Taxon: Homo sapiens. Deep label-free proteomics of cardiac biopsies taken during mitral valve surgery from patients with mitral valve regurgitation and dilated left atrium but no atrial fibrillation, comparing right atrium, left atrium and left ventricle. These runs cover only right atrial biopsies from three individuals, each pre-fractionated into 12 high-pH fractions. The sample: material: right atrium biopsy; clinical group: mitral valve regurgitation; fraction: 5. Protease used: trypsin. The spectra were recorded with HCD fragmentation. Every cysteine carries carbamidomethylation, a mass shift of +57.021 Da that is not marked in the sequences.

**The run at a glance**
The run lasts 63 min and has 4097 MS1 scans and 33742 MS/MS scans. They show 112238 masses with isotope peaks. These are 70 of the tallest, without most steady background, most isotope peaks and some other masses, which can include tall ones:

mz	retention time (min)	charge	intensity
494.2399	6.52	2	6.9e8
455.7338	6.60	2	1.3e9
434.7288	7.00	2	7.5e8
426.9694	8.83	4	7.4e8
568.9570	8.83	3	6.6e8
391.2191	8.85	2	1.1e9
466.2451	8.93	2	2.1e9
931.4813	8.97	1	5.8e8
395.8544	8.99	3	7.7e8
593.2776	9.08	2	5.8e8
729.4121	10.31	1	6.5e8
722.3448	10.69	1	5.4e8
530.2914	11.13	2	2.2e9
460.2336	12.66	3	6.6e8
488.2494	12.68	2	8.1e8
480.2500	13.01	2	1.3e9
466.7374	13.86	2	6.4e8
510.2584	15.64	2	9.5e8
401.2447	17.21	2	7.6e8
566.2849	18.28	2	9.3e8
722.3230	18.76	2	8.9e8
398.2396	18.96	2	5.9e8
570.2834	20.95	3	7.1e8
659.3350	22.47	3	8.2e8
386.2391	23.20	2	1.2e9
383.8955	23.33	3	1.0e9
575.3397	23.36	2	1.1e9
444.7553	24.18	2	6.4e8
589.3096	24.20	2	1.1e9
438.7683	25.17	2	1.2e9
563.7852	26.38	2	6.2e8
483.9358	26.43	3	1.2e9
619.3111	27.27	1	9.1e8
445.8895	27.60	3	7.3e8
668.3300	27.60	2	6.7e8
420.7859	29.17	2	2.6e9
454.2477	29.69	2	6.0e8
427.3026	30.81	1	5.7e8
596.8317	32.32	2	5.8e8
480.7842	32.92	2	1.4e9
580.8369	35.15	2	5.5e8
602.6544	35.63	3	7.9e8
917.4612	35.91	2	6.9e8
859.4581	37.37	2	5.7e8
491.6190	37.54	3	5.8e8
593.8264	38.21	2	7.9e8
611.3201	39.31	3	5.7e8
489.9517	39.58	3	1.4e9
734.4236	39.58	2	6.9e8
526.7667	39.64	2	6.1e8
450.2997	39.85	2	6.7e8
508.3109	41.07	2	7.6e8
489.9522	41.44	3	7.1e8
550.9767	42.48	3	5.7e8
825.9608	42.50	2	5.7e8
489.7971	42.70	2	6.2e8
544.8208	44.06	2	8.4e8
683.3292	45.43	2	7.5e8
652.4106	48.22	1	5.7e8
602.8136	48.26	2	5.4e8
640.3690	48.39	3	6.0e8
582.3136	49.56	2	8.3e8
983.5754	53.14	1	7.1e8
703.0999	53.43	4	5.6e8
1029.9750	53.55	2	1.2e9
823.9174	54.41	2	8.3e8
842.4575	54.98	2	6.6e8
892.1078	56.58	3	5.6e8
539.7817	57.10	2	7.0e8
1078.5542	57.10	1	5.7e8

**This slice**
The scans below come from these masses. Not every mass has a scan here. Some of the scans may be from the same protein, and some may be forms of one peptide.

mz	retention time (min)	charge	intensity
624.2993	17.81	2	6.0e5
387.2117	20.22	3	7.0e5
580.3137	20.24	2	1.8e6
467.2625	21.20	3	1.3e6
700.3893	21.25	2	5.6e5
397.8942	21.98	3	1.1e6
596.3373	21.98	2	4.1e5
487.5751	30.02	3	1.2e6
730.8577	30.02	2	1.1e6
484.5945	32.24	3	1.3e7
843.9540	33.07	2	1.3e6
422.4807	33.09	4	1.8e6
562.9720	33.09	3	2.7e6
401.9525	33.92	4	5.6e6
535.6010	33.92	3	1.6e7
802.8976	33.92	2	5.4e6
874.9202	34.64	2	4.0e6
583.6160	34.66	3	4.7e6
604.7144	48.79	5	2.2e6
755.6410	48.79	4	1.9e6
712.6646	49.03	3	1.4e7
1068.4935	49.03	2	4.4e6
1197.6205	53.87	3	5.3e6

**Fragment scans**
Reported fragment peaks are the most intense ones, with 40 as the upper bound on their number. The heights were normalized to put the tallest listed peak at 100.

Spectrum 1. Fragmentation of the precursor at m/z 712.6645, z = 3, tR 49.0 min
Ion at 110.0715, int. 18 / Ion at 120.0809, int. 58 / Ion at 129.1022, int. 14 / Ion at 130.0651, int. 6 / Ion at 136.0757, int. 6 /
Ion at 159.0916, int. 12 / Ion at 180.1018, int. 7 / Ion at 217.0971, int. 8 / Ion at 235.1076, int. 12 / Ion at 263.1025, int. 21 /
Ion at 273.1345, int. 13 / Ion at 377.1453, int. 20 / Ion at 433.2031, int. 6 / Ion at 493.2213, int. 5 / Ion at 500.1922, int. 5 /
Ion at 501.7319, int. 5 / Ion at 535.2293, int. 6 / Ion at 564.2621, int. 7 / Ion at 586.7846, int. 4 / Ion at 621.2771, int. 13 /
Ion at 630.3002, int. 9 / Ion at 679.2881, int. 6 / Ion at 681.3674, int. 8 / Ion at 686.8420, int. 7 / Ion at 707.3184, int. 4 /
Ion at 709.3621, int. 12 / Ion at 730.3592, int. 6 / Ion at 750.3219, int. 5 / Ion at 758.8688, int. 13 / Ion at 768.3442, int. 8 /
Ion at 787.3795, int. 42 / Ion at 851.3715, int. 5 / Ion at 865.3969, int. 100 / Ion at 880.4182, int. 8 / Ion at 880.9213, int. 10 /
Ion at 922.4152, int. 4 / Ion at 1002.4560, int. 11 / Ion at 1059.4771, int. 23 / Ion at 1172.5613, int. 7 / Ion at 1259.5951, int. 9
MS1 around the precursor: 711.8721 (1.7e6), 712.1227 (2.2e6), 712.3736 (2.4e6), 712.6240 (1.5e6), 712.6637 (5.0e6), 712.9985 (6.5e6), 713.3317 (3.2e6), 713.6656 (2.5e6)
Peptide matches: {"FN(deam)NWGGSLSLGHPFGATGCR": "strong"}
Fragment matches: 493.22 y4, 621.28 y6, 768.34 y7, 865.40 y8, 433.20 y8^2+, 1002.46 y9, 501.73 y9^2+, 1059.48 y10, 1172.56 y11, 586.78 y11^2+, 1259.60 y12, 630.30 y12^2+, 686.84 y13^2+, 730.36 y14^2+, 758.87 y15^2+, 787.38 y16^2+, 880.42 y17^2+, 263.10 b2, 377.15 b3, 235.11 a2, 110.07 immonium H, 120.08 immonium F, 159.09 immonium W, 880.92 y17^2+ isotope

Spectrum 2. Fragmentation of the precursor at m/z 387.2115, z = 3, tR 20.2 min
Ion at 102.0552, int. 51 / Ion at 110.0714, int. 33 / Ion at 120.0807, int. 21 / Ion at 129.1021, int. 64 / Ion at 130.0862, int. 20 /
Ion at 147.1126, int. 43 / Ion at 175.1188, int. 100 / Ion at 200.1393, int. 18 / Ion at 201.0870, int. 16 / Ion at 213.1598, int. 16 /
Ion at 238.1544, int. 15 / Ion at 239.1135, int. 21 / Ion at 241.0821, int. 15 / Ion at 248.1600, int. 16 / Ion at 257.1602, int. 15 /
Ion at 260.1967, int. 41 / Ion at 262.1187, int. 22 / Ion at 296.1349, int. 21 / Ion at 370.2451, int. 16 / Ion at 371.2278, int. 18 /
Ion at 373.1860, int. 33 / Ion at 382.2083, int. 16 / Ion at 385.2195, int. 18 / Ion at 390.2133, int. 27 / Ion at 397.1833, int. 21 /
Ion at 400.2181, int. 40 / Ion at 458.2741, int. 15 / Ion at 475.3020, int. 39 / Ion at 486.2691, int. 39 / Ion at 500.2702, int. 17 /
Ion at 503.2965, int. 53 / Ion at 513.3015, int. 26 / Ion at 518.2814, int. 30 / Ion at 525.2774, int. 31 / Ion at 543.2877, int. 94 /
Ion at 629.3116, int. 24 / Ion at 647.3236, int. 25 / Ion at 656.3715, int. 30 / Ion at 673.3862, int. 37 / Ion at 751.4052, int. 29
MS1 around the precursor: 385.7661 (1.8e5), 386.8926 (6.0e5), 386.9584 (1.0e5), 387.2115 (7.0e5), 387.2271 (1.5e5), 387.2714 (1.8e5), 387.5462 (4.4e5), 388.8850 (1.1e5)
Peptide matches: {"KAAELEEELK": "very strong"}
Fragment matches: 147.11 y1, 260.20 y2, 518.28 y4, 647.32 y5, 200.14 b2, 400.22 b4, 513.30 b5, 129.10 y1-H2O, 130.09 y1-NH3, 371.23 y3-H2O, 500.27 y4-H2O, 629.31 y5-H2O, 382.21 b4-H2O, 102.06 immonium E

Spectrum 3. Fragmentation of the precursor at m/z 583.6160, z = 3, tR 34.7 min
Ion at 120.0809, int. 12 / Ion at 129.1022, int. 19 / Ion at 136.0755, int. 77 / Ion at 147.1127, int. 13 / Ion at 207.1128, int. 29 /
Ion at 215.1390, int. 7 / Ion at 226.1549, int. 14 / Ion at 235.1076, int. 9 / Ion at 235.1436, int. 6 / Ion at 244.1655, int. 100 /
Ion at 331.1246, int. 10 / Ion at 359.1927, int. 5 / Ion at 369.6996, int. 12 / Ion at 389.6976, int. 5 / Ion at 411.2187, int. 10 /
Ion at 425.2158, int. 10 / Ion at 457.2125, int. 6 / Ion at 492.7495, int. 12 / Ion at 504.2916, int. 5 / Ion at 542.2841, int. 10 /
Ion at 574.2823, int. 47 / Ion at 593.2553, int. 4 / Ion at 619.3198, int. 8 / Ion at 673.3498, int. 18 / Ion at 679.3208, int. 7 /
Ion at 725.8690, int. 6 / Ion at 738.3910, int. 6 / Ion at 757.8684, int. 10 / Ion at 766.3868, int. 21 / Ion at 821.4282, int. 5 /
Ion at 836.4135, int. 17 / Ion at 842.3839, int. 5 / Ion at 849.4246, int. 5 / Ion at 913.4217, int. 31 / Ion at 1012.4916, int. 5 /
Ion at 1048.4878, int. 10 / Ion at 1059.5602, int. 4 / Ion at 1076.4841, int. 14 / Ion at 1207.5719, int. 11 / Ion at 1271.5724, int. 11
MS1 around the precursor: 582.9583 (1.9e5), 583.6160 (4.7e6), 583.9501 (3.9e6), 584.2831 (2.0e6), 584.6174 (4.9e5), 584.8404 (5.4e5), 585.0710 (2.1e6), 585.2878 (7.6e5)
Peptide matches: {"AYLRDFM(ox)YVSQDPK": "very strong"}
Fragment matches: 147.11 y1, 244.17 y2, 359.19 y3, 574.28 y5, 673.35 y6, 836.41 y7, 757.87 y12^2+, 235.11 b2, 504.29 b4, 619.32 b5, 766.39 b6, 913.42 b7, 457.21 b7^2+, 1076.48 b8, 129.10 y1-H2O, 226.15 y2-H2O, 725.87 y12-CH4SO^2+, 849.42 b7-CH4SO, 1012.49 b8-CH4SO, 207.11 a2, 738.39 a6, 1048.49 a8, 331.12 int(SQD), 120.08 immonium F, 136.08 immonium Y

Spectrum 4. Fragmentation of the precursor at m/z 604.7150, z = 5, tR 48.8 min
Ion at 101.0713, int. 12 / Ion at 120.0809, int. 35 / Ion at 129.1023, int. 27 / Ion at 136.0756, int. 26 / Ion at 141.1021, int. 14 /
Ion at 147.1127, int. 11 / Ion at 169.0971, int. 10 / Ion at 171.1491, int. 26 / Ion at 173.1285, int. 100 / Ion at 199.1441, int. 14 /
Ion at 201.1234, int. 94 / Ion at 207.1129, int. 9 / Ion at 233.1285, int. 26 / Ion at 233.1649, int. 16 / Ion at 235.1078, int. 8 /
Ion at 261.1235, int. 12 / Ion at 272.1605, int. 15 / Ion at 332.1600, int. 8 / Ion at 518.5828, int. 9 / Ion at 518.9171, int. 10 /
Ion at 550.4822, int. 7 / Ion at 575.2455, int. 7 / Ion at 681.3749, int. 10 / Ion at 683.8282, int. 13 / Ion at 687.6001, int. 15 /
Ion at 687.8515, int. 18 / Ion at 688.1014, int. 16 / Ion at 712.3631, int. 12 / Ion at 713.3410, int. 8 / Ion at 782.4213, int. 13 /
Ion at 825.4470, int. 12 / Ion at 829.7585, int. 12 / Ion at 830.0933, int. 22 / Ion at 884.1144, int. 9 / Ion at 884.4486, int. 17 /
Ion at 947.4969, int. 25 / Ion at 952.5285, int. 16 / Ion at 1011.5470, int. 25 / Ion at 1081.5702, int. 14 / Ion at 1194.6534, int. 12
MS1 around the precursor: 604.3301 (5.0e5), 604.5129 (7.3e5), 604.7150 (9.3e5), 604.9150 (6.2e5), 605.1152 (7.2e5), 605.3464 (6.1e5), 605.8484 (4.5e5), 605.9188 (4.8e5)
Peptide matches: {"SLAPYAQDTQEKLNHQLEGLTFQMKK isolated at M+1": "strong"}
Fragment matches: 147.11 y1, 681.37 y5, 782.42 y6, 952.53 y8, 1081.57 y9, 1194.65 y10, 829.76 y21^3+, 884.11 y22^3+, 201.12 b2, 272.16 b3, 129.10 y1-H2O, 173.13 a2, 141.10 int(AP-CO), 169.10 int(AP), 207.11 int(YA-CO), 233.13 int(PY-CO), 235.11 int(YA), 261.12 int(PY), 332.16 int(APY), 575.25 int(PYAQD), 101.07 immonium Q, 120.08 immonium F, 136.08 immonium Y, 830.09 y21^3+ isotope, 884.45 y22^3+ isotope

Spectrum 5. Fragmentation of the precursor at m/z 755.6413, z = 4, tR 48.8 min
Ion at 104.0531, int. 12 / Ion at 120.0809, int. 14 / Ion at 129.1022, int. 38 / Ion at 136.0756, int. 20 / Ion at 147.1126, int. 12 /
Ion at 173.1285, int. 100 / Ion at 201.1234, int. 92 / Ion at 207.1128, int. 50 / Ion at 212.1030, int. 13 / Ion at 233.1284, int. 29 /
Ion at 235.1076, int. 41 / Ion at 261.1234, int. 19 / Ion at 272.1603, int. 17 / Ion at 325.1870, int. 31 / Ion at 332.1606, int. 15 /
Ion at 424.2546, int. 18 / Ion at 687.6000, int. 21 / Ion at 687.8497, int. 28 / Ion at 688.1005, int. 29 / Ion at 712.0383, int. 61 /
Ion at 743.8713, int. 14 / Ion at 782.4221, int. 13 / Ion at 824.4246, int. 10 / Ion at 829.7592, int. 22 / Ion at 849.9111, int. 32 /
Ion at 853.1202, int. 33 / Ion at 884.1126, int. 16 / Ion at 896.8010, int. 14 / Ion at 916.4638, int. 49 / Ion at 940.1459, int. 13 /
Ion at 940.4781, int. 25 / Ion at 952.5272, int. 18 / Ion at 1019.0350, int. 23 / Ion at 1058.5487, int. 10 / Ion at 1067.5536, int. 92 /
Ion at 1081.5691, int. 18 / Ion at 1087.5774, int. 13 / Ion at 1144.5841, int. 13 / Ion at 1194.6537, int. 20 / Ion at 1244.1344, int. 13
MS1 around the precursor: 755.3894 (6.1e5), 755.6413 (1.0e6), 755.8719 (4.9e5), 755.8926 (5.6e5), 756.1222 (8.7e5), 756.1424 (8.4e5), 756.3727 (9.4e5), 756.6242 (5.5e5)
Peptide matches: {"SLAPYAQDTQEKLNHQLEGLTFQMKK isolated at M+1": "strong"}
Fragment matches: 147.11 y1, 782.42 y6, 952.53 y8, 1081.57 y9, 1194.65 y10, 1144.58 y19^2+, 1244.13 y21^2+, 829.76 y21^3+, 884.11 y22^3+, 916.46 y23^3+, 687.60 y23^4+, 940.15 y24^3+, 201.12 b2, 272.16 b3, 129.10 y1-H2O, 173.13 a2, 207.11 int(YA-CO), 233.13 int(PY-CO), 235.11 int(YA), 261.12 int(PY), 332.16 int(APY), 104.05 immonium M, 120.08 immonium F, 136.08 immonium Y, 687.85 y23^4+ isotope, 688.10 y23^4+ 2nd isotope, 940.48 y24^3+ isotope

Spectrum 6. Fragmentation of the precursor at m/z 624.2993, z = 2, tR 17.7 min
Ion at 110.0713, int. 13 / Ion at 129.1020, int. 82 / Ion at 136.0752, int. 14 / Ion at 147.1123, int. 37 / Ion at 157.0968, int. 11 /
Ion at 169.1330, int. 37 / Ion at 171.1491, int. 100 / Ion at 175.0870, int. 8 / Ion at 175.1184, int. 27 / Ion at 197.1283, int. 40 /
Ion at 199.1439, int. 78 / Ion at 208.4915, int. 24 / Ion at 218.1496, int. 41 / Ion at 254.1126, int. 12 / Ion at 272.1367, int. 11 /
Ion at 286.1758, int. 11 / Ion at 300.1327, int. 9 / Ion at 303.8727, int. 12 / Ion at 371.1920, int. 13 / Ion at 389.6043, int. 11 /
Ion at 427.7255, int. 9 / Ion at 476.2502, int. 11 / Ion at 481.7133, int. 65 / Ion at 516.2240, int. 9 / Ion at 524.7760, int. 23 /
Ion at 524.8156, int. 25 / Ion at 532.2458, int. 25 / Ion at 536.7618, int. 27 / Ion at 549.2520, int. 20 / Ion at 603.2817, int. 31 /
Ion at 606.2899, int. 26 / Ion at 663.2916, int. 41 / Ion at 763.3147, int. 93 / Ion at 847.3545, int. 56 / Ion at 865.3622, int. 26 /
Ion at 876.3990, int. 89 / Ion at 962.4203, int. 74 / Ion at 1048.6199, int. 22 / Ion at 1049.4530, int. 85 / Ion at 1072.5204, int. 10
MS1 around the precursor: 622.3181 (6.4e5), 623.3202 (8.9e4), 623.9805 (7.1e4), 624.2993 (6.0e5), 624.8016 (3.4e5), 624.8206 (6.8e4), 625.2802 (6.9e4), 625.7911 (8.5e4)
Peptide matches: no peptide assigned

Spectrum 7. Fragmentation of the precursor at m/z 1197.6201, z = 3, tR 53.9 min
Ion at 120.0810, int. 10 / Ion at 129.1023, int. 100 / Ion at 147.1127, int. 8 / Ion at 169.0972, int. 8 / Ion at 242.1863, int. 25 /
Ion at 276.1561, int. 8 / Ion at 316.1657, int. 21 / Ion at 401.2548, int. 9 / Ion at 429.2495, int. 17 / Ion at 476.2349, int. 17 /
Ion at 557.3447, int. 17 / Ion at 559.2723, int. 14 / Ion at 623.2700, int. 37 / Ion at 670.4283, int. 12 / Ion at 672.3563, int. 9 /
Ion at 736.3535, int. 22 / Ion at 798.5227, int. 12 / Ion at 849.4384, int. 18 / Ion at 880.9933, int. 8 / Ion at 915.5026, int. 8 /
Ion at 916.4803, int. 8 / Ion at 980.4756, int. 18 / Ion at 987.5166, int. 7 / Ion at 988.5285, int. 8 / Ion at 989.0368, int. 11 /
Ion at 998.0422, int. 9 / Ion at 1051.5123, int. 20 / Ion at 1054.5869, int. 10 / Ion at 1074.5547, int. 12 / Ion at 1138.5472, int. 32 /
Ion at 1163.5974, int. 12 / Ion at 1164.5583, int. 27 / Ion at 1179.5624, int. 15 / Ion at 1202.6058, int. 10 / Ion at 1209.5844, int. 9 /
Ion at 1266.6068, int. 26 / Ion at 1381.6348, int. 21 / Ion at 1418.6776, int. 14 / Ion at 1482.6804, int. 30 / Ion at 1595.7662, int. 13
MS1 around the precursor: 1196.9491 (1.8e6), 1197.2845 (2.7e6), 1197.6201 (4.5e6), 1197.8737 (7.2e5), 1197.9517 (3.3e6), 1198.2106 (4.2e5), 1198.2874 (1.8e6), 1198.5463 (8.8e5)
Peptide matches: {"LKPAFIKPYGTVTAANSSFLTDGASAMLIM(ox)AEEK isolated at M+2": "strong", "LKPAFIKPYGTVTAAN(deam)SSFLTDGASAMLIM(ox)AEEK isolated at M+1": "very weak"}
Fragment matches, taking the likeliest candidate: 147.11 y1, 276.16 y2, 476.23 y4, 623.27 y5, 736.35 y6, 849.44 y7, 980.48 y8, 1051.51 y9, 1138.55 y10, 1209.58 y11, 1266.61 y12, 1381.63 y13, 1482.68 y14, 1595.77 y15, 242.19 b2, 557.34 b5, 670.43 b6, 798.52 b7, 129.10 y1-H2O, 559.27 y5-CH4SO, 672.36 y6-CH4SO, 916.48 y8-CH4SO, 987.52 y9-CH4SO, 1074.55 y10-CH4SO, 1202.61 y12-CH4SO, 1418.68 y14-CH4SO, 988.53 b19-H2O^2+, 169.10 int(PA), 316.17 int(PAF), 429.25 int(PAFI), 120.08 immonium F, 989.04 b19-H2O^2+ isotope

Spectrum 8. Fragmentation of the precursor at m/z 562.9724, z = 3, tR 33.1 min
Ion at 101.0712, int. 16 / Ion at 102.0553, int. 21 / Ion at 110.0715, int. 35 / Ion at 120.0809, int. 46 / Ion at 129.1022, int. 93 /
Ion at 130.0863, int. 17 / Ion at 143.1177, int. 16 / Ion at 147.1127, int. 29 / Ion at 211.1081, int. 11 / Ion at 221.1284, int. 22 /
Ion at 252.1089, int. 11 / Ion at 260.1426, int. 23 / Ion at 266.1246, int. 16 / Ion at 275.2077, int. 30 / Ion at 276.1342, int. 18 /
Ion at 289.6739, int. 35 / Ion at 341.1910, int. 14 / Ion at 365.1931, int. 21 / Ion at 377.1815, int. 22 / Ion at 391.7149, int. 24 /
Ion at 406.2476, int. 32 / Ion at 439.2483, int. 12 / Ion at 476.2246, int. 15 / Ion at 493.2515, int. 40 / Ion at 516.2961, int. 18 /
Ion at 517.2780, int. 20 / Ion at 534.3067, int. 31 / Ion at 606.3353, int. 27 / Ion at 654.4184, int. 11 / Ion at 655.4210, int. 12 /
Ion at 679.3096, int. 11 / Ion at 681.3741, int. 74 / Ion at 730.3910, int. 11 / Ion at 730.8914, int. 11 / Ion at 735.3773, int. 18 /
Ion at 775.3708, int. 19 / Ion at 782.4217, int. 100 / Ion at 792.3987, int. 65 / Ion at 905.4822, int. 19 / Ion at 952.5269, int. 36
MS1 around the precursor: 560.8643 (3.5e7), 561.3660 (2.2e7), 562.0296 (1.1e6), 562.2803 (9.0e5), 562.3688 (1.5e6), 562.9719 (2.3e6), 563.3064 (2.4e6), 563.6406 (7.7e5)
Peptide matches: {"LNHQLEGLTFQMKK": "very strong"}
Fragment matches: 147.11 y1, 275.21 y2, 406.25 y3, 534.31 y4, 681.37 y5, 341.19 y5^2+, 782.42 y6, 391.71 y6^2+, 952.53 y8, 730.39 y12^2+, 365.19 b3, 493.25 b4, 606.34 b5, 735.38 b6, 792.40 b7, 905.48 b8, 129.10 y1-H2O, 130.09 y1-NH3, 516.30 y4-H2O, 517.28 y4-NH3, 439.25 y7-H2O^2+, 211.11 b2-NH3, 476.22 b4-NH3, 775.37 b7-NH3, 252.11 int(NH), 260.14 int(MK), 266.12 int(HQ), 276.13 int(FQ), 377.18 int(TFQ), 101.07 immonium Q, 102.06 immonium E, 110.07 immonium H, 120.08 immonium F, 730.89 y12^2+ isotope

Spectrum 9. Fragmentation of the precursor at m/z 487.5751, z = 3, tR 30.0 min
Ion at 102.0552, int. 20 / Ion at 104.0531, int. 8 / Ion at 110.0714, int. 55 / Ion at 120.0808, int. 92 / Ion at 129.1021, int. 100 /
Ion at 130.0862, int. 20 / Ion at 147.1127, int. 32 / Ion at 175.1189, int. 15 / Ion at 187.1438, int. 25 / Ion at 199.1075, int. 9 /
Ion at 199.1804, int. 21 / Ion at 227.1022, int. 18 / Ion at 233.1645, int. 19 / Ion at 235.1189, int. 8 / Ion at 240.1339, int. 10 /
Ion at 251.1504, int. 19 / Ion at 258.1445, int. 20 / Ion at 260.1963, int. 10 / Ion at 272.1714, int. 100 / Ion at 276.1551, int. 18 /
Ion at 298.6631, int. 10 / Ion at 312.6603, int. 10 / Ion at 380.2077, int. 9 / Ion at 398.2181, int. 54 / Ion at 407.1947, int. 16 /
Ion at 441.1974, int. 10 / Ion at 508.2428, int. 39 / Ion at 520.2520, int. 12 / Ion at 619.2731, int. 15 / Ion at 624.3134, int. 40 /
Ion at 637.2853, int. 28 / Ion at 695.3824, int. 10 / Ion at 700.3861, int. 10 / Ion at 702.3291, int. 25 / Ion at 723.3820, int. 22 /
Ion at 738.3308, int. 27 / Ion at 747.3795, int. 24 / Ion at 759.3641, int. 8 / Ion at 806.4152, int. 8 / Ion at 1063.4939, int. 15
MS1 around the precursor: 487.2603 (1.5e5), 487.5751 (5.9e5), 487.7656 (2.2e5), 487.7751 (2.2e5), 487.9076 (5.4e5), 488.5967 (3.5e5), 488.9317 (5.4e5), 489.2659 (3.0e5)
Peptide matches: {"FLHPEVTETMEK": "very strong"}
Fragment matches: 147.11 y1, 276.16 y2, 407.19 y3, 508.24 y4, 637.29 y5, 738.33 y6, 1063.49 y9, 398.22 b3, 624.31 b5, 312.66 b5^2+, 723.38 b6, 129.10 y1-H2O, 130.09 y1-NH3, 258.14 y2-H2O, 619.27 y5-H2O, 380.21 b3-H2O, 806.42 b7-H2O, 233.16 a2, 695.38 a6, 199.11 int(PE-CO), 227.10 int(PE), 235.12 int(HP), 251.15 int(LH), 102.06 immonium E, 104.05 immonium M, 110.07 immonium H, 120.08 immonium F

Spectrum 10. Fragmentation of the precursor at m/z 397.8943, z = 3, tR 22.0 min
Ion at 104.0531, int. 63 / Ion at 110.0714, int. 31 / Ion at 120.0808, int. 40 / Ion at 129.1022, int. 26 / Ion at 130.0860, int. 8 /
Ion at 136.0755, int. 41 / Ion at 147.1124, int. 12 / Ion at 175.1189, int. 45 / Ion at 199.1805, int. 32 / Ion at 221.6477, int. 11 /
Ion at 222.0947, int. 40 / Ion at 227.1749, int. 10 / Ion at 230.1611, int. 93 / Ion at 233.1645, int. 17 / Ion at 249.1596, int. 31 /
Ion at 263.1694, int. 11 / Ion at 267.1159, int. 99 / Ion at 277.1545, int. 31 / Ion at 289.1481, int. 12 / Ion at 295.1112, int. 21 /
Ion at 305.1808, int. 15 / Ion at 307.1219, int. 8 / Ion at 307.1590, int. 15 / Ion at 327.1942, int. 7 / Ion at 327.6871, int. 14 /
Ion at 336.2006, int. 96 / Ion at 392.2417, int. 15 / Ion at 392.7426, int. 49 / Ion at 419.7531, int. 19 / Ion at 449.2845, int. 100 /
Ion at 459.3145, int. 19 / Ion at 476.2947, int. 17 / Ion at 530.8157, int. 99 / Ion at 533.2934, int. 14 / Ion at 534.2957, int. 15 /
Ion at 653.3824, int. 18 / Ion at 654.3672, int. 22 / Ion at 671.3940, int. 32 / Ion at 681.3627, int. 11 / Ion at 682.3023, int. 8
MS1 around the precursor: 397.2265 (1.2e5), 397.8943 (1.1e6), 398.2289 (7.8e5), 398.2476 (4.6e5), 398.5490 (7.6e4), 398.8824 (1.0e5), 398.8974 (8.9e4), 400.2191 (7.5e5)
Peptide matches: {"MYLLPDKRR": "very strong"}
Fragment matches: 175.12 y1, 459.31 y3, 230.16 y3^2+, 671.39 y5, 336.20 y5^2+, 392.74 y6^2+, 449.28 y7^2+, 530.82 y8^2+, 295.11 b2, 221.65 y3-NH3^2+, 653.38 y5-H2O, 654.37 y5-NH3, 327.19 y5-H2O^2+, 327.69 y5-NH3^2+, 267.12 a2, 199.18 int(LL-CO), 227.17 int(LL), 249.16 int(YL-CO), 277.15 int(YL), 104.05 immonium M, 136.08 immonium Y

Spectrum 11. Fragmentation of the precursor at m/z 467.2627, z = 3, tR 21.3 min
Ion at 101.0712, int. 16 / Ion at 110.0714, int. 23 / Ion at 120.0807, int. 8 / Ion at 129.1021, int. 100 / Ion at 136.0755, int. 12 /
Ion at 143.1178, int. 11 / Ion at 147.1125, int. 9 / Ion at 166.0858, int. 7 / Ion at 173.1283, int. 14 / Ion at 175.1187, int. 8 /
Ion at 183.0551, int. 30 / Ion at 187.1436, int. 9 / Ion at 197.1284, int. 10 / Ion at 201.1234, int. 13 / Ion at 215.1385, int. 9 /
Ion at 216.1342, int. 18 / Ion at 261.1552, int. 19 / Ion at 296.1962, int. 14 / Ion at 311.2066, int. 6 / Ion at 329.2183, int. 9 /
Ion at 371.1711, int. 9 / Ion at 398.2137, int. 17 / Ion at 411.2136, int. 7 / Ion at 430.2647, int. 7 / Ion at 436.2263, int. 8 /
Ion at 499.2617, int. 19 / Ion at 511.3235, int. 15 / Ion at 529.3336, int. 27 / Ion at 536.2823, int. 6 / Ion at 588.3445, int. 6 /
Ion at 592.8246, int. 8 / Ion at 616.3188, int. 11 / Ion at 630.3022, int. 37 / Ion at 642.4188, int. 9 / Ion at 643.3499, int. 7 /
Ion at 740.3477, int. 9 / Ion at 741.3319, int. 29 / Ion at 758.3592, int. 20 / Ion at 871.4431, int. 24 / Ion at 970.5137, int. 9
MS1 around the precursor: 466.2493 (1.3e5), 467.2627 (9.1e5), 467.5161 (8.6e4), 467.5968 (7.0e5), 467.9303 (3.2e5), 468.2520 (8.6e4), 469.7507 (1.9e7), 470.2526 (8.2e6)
Peptide matches: {"SKLTVLQMTHNK": "very strong"}
Fragment matches: 147.11 y1, 261.16 y2, 398.21 y3, 499.26 y4, 630.30 y5, 758.36 y6, 871.44 y7, 436.23 y7^2+, 970.51 y8, 536.28 y9^2+, 592.82 y10^2+, 216.13 b2, 329.22 b3, 430.26 b4, 529.33 b5, 642.42 b6, 129.10 y1-H2O, 740.35 y6-H2O, 741.33 y6-NH3, 371.17 y6-NH3^2+, 311.21 b3-H2O, 511.32 b5-H2O, 173.13 int(TV-CO), 187.14 int(LT-CO), 197.13 int(LT-H2O), 201.12 int(TV), 215.14 int(LT), 101.07 immonium Q, 110.07 immonium H

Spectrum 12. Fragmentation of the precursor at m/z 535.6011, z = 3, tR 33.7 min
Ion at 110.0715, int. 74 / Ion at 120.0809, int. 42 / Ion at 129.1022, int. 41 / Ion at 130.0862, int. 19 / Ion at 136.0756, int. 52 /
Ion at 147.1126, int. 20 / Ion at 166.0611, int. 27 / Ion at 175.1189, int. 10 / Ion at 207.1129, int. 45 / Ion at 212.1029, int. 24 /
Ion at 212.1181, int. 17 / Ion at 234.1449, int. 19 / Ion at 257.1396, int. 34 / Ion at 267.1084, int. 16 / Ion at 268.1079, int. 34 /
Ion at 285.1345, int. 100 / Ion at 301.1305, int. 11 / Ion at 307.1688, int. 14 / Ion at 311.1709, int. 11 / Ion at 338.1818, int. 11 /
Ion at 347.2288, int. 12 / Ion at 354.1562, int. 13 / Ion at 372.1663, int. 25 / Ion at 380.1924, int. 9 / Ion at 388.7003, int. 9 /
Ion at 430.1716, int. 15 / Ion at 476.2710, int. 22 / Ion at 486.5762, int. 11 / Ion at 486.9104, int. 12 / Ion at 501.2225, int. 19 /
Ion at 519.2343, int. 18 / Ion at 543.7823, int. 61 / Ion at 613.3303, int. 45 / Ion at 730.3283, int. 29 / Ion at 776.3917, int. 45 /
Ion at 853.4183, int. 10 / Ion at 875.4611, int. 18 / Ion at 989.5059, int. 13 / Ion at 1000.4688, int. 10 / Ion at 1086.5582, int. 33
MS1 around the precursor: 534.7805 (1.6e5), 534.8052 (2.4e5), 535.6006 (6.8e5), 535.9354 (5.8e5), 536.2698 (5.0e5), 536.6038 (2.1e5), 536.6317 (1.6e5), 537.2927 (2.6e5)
Peptide matches: {"FHSFPNVYHELSK": "very strong"}
Fragment matches: 147.11 y1, 234.14 y2, 347.23 y3, 476.27 y4, 613.33 y5, 307.17 y5^2+, 776.39 y6, 388.70 y6^2+, 875.46 y7, 989.51 y8, 1086.56 y9, 543.78 y9^2+, 486.58 y12^3+, 285.13 b2, 372.17 b3, 519.23 b4, 730.33 b6, 129.10 y1-H2O, 130.09 y1-NH3, 354.16 b3-H2O, 501.22 b4-H2O, 257.14 a2, 212.10 int(PN), 267.11 int(HE), 301.13 int(YH), 311.17 int(PNV), 380.19 int(HEL), 430.17 int(YHE), 110.07 immonium H, 120.08 immonium F, 136.08 immonium Y, 486.91 y12^3+ isotope

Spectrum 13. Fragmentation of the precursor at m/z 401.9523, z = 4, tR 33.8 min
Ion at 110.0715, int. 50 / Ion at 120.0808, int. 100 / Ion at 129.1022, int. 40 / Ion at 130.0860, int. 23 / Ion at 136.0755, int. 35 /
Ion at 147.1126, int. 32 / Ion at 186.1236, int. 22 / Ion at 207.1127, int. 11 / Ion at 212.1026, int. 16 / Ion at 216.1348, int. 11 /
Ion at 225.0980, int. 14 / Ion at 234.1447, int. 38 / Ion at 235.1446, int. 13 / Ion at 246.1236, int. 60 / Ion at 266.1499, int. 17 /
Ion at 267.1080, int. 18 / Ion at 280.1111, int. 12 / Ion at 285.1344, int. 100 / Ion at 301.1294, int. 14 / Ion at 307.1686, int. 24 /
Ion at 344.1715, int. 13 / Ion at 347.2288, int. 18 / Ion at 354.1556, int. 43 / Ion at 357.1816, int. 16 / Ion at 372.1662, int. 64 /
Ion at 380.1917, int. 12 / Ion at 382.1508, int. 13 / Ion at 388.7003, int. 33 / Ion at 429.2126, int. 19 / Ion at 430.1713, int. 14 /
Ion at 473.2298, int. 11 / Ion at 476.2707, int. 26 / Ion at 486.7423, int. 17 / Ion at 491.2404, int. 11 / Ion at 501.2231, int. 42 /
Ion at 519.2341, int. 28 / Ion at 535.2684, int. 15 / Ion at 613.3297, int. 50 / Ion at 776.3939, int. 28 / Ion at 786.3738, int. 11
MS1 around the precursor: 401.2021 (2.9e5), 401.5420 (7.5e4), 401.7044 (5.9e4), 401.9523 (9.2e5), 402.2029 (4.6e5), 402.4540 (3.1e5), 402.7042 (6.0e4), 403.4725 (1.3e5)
Same neutral mass as scan 12, in a different charge state and at about the same time. Recurring here: that scan's y1, y2, y3, y4, y5, y5^2+, y6 and y6^2+.
Peptide matches: {"FHSFPNVYHELSK": "very strong"}
Fragment matches: 147.11 y1, 234.14 y2, 347.23 y3, 476.27 y4, 613.33 y5, 307.17 y5^2+, 776.39 y6, 388.70 y6^2+, 285.13 b2, 372.17 b3, 519.23 b4, 129.10 y1-H2O, 130.09 y1-NH3, 216.13 y2-H2O, 486.74 y8-NH3^2+, 535.27 y9-NH3^2+, 354.16 b3-H2O, 501.22 b4-H2O, 344.17 a3, 491.24 a4, 212.10 int(PN), 225.10 int(HS), 267.11 int(HE), 301.13 int(YH), 380.19 int(HEL), 430.17 int(YHE), 110.07 immonium H, 120.08 immonium F, 136.08 immonium Y

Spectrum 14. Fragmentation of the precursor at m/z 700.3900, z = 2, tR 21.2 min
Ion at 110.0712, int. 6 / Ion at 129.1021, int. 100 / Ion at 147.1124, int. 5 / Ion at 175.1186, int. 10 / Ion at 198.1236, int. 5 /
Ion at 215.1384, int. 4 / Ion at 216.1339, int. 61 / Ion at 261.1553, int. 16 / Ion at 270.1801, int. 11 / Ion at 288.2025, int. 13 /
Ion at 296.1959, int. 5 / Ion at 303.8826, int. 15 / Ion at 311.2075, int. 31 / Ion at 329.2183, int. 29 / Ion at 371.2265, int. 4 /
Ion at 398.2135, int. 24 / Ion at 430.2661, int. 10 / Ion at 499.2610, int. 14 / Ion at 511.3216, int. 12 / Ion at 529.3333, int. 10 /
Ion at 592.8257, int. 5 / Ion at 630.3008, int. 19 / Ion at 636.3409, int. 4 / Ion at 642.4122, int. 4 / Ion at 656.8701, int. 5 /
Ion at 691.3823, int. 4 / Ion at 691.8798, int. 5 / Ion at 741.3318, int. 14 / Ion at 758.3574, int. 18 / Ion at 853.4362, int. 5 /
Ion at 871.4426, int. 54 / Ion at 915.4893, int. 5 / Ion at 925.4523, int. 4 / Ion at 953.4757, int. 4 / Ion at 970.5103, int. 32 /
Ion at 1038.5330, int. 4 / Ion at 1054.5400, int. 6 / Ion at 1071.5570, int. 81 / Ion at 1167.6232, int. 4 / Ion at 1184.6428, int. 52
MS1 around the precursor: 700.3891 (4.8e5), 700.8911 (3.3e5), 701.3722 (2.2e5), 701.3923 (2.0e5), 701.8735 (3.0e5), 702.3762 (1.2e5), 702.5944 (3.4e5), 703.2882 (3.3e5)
The same neutral mass as scan 11, in a different charge state and at about the same time. Recurring here: that scan's y2, y3, y4, y5, y6, y7, y8 and y10^2+.
Peptide matches: {"SKLTVLQMTHNK": "very strong"}
Fragment matches: 147.11 y1, 261.16 y2, 398.21 y3, 499.26 y4, 630.30 y5, 758.36 y6, 871.44 y7, 970.51 y8, 1071.56 y9, 1184.64 y10, 592.83 y10^2+, 656.87 y11^2+, 216.13 b2, 329.22 b3, 430.27 b4, 529.33 b5, 642.41 b6, 129.10 y1-H2O, 741.33 y6-NH3, 853.44 y7-H2O, 953.48 y8-NH3, 1054.54 y9-NH3, 1167.62 y10-NH3, 198.12 b2-H2O, 311.21 b3-H2O, 511.32 b5-H2O, 691.38 p-H2O^2+, 691.88 p-NH3^2+, 215.14 int(LT), 110.07 immonium H

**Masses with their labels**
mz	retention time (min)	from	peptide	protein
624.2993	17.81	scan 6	unknown	-
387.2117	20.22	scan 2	KAAELEEELK	PPP1R12C
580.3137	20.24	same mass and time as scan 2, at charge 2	KAAELEEELK	PPP1R12C
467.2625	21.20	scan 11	SKLTVLQMTHNK	OPTN
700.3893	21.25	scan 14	SKLTVLQMTHNK	OPTN
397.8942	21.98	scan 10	MYLLPDKRR	ESYT2
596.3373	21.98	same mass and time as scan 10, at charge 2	MYLLPDKRR	ESYT2
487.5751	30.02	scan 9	FLHPEVTETMEK	UBL4A
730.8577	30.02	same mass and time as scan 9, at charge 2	FLHPEVTETMEK	UBL4A
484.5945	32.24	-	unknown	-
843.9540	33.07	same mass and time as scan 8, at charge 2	LNHQLEGLTFQMKK	APOA4
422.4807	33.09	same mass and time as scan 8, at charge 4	LNHQLEGLTFQMKK	APOA4
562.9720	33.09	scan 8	LNHQLEGLTFQMKK	APOA4
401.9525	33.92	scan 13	FHSFPNVYHELSK	LYPLAL1
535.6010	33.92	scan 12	FHSFPNVYHELSK	LYPLAL1
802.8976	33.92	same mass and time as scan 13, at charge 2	FHSFPNVYHELSK	LYPLAL1
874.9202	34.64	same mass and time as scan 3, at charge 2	AYLRDFM(ox)YVSQDPK	HADHB
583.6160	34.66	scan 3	AYLRDFM(ox)YVSQDPK	HADHB
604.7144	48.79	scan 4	SLAPYAQDTQEKLNHQLEGLTFQMKK isolated at M+1	APOA4
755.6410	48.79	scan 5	SLAPYAQDTQEKLNHQLEGLTFQMKK isolated at M+1	APOA4
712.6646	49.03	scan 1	FN(deam)NWGGSLSLGHPFGATGCR	HADHB
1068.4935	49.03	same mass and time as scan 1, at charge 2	FN(deam)NWGGSLSLGHPFGATGCR	HADHB
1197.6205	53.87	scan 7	LKPAFIKPYGTVTAANSSFLTDGASAMLIM(ox)AEEK isolated at M+2	HADHB

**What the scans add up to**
- Scans 1, 3 and 7: 3 peptides of Trifunctional enzyme subunit beta, mitochondrial (HADHB, P55084). These scans cover residues 292-325, 335-348 and 417-436 of its 474 residues.
- Scans 4, 5 and 8: 2 peptides of Apolipoprotein A-IV (APOA4, P06727). These scans cover residues 222-247 of its 396 residues.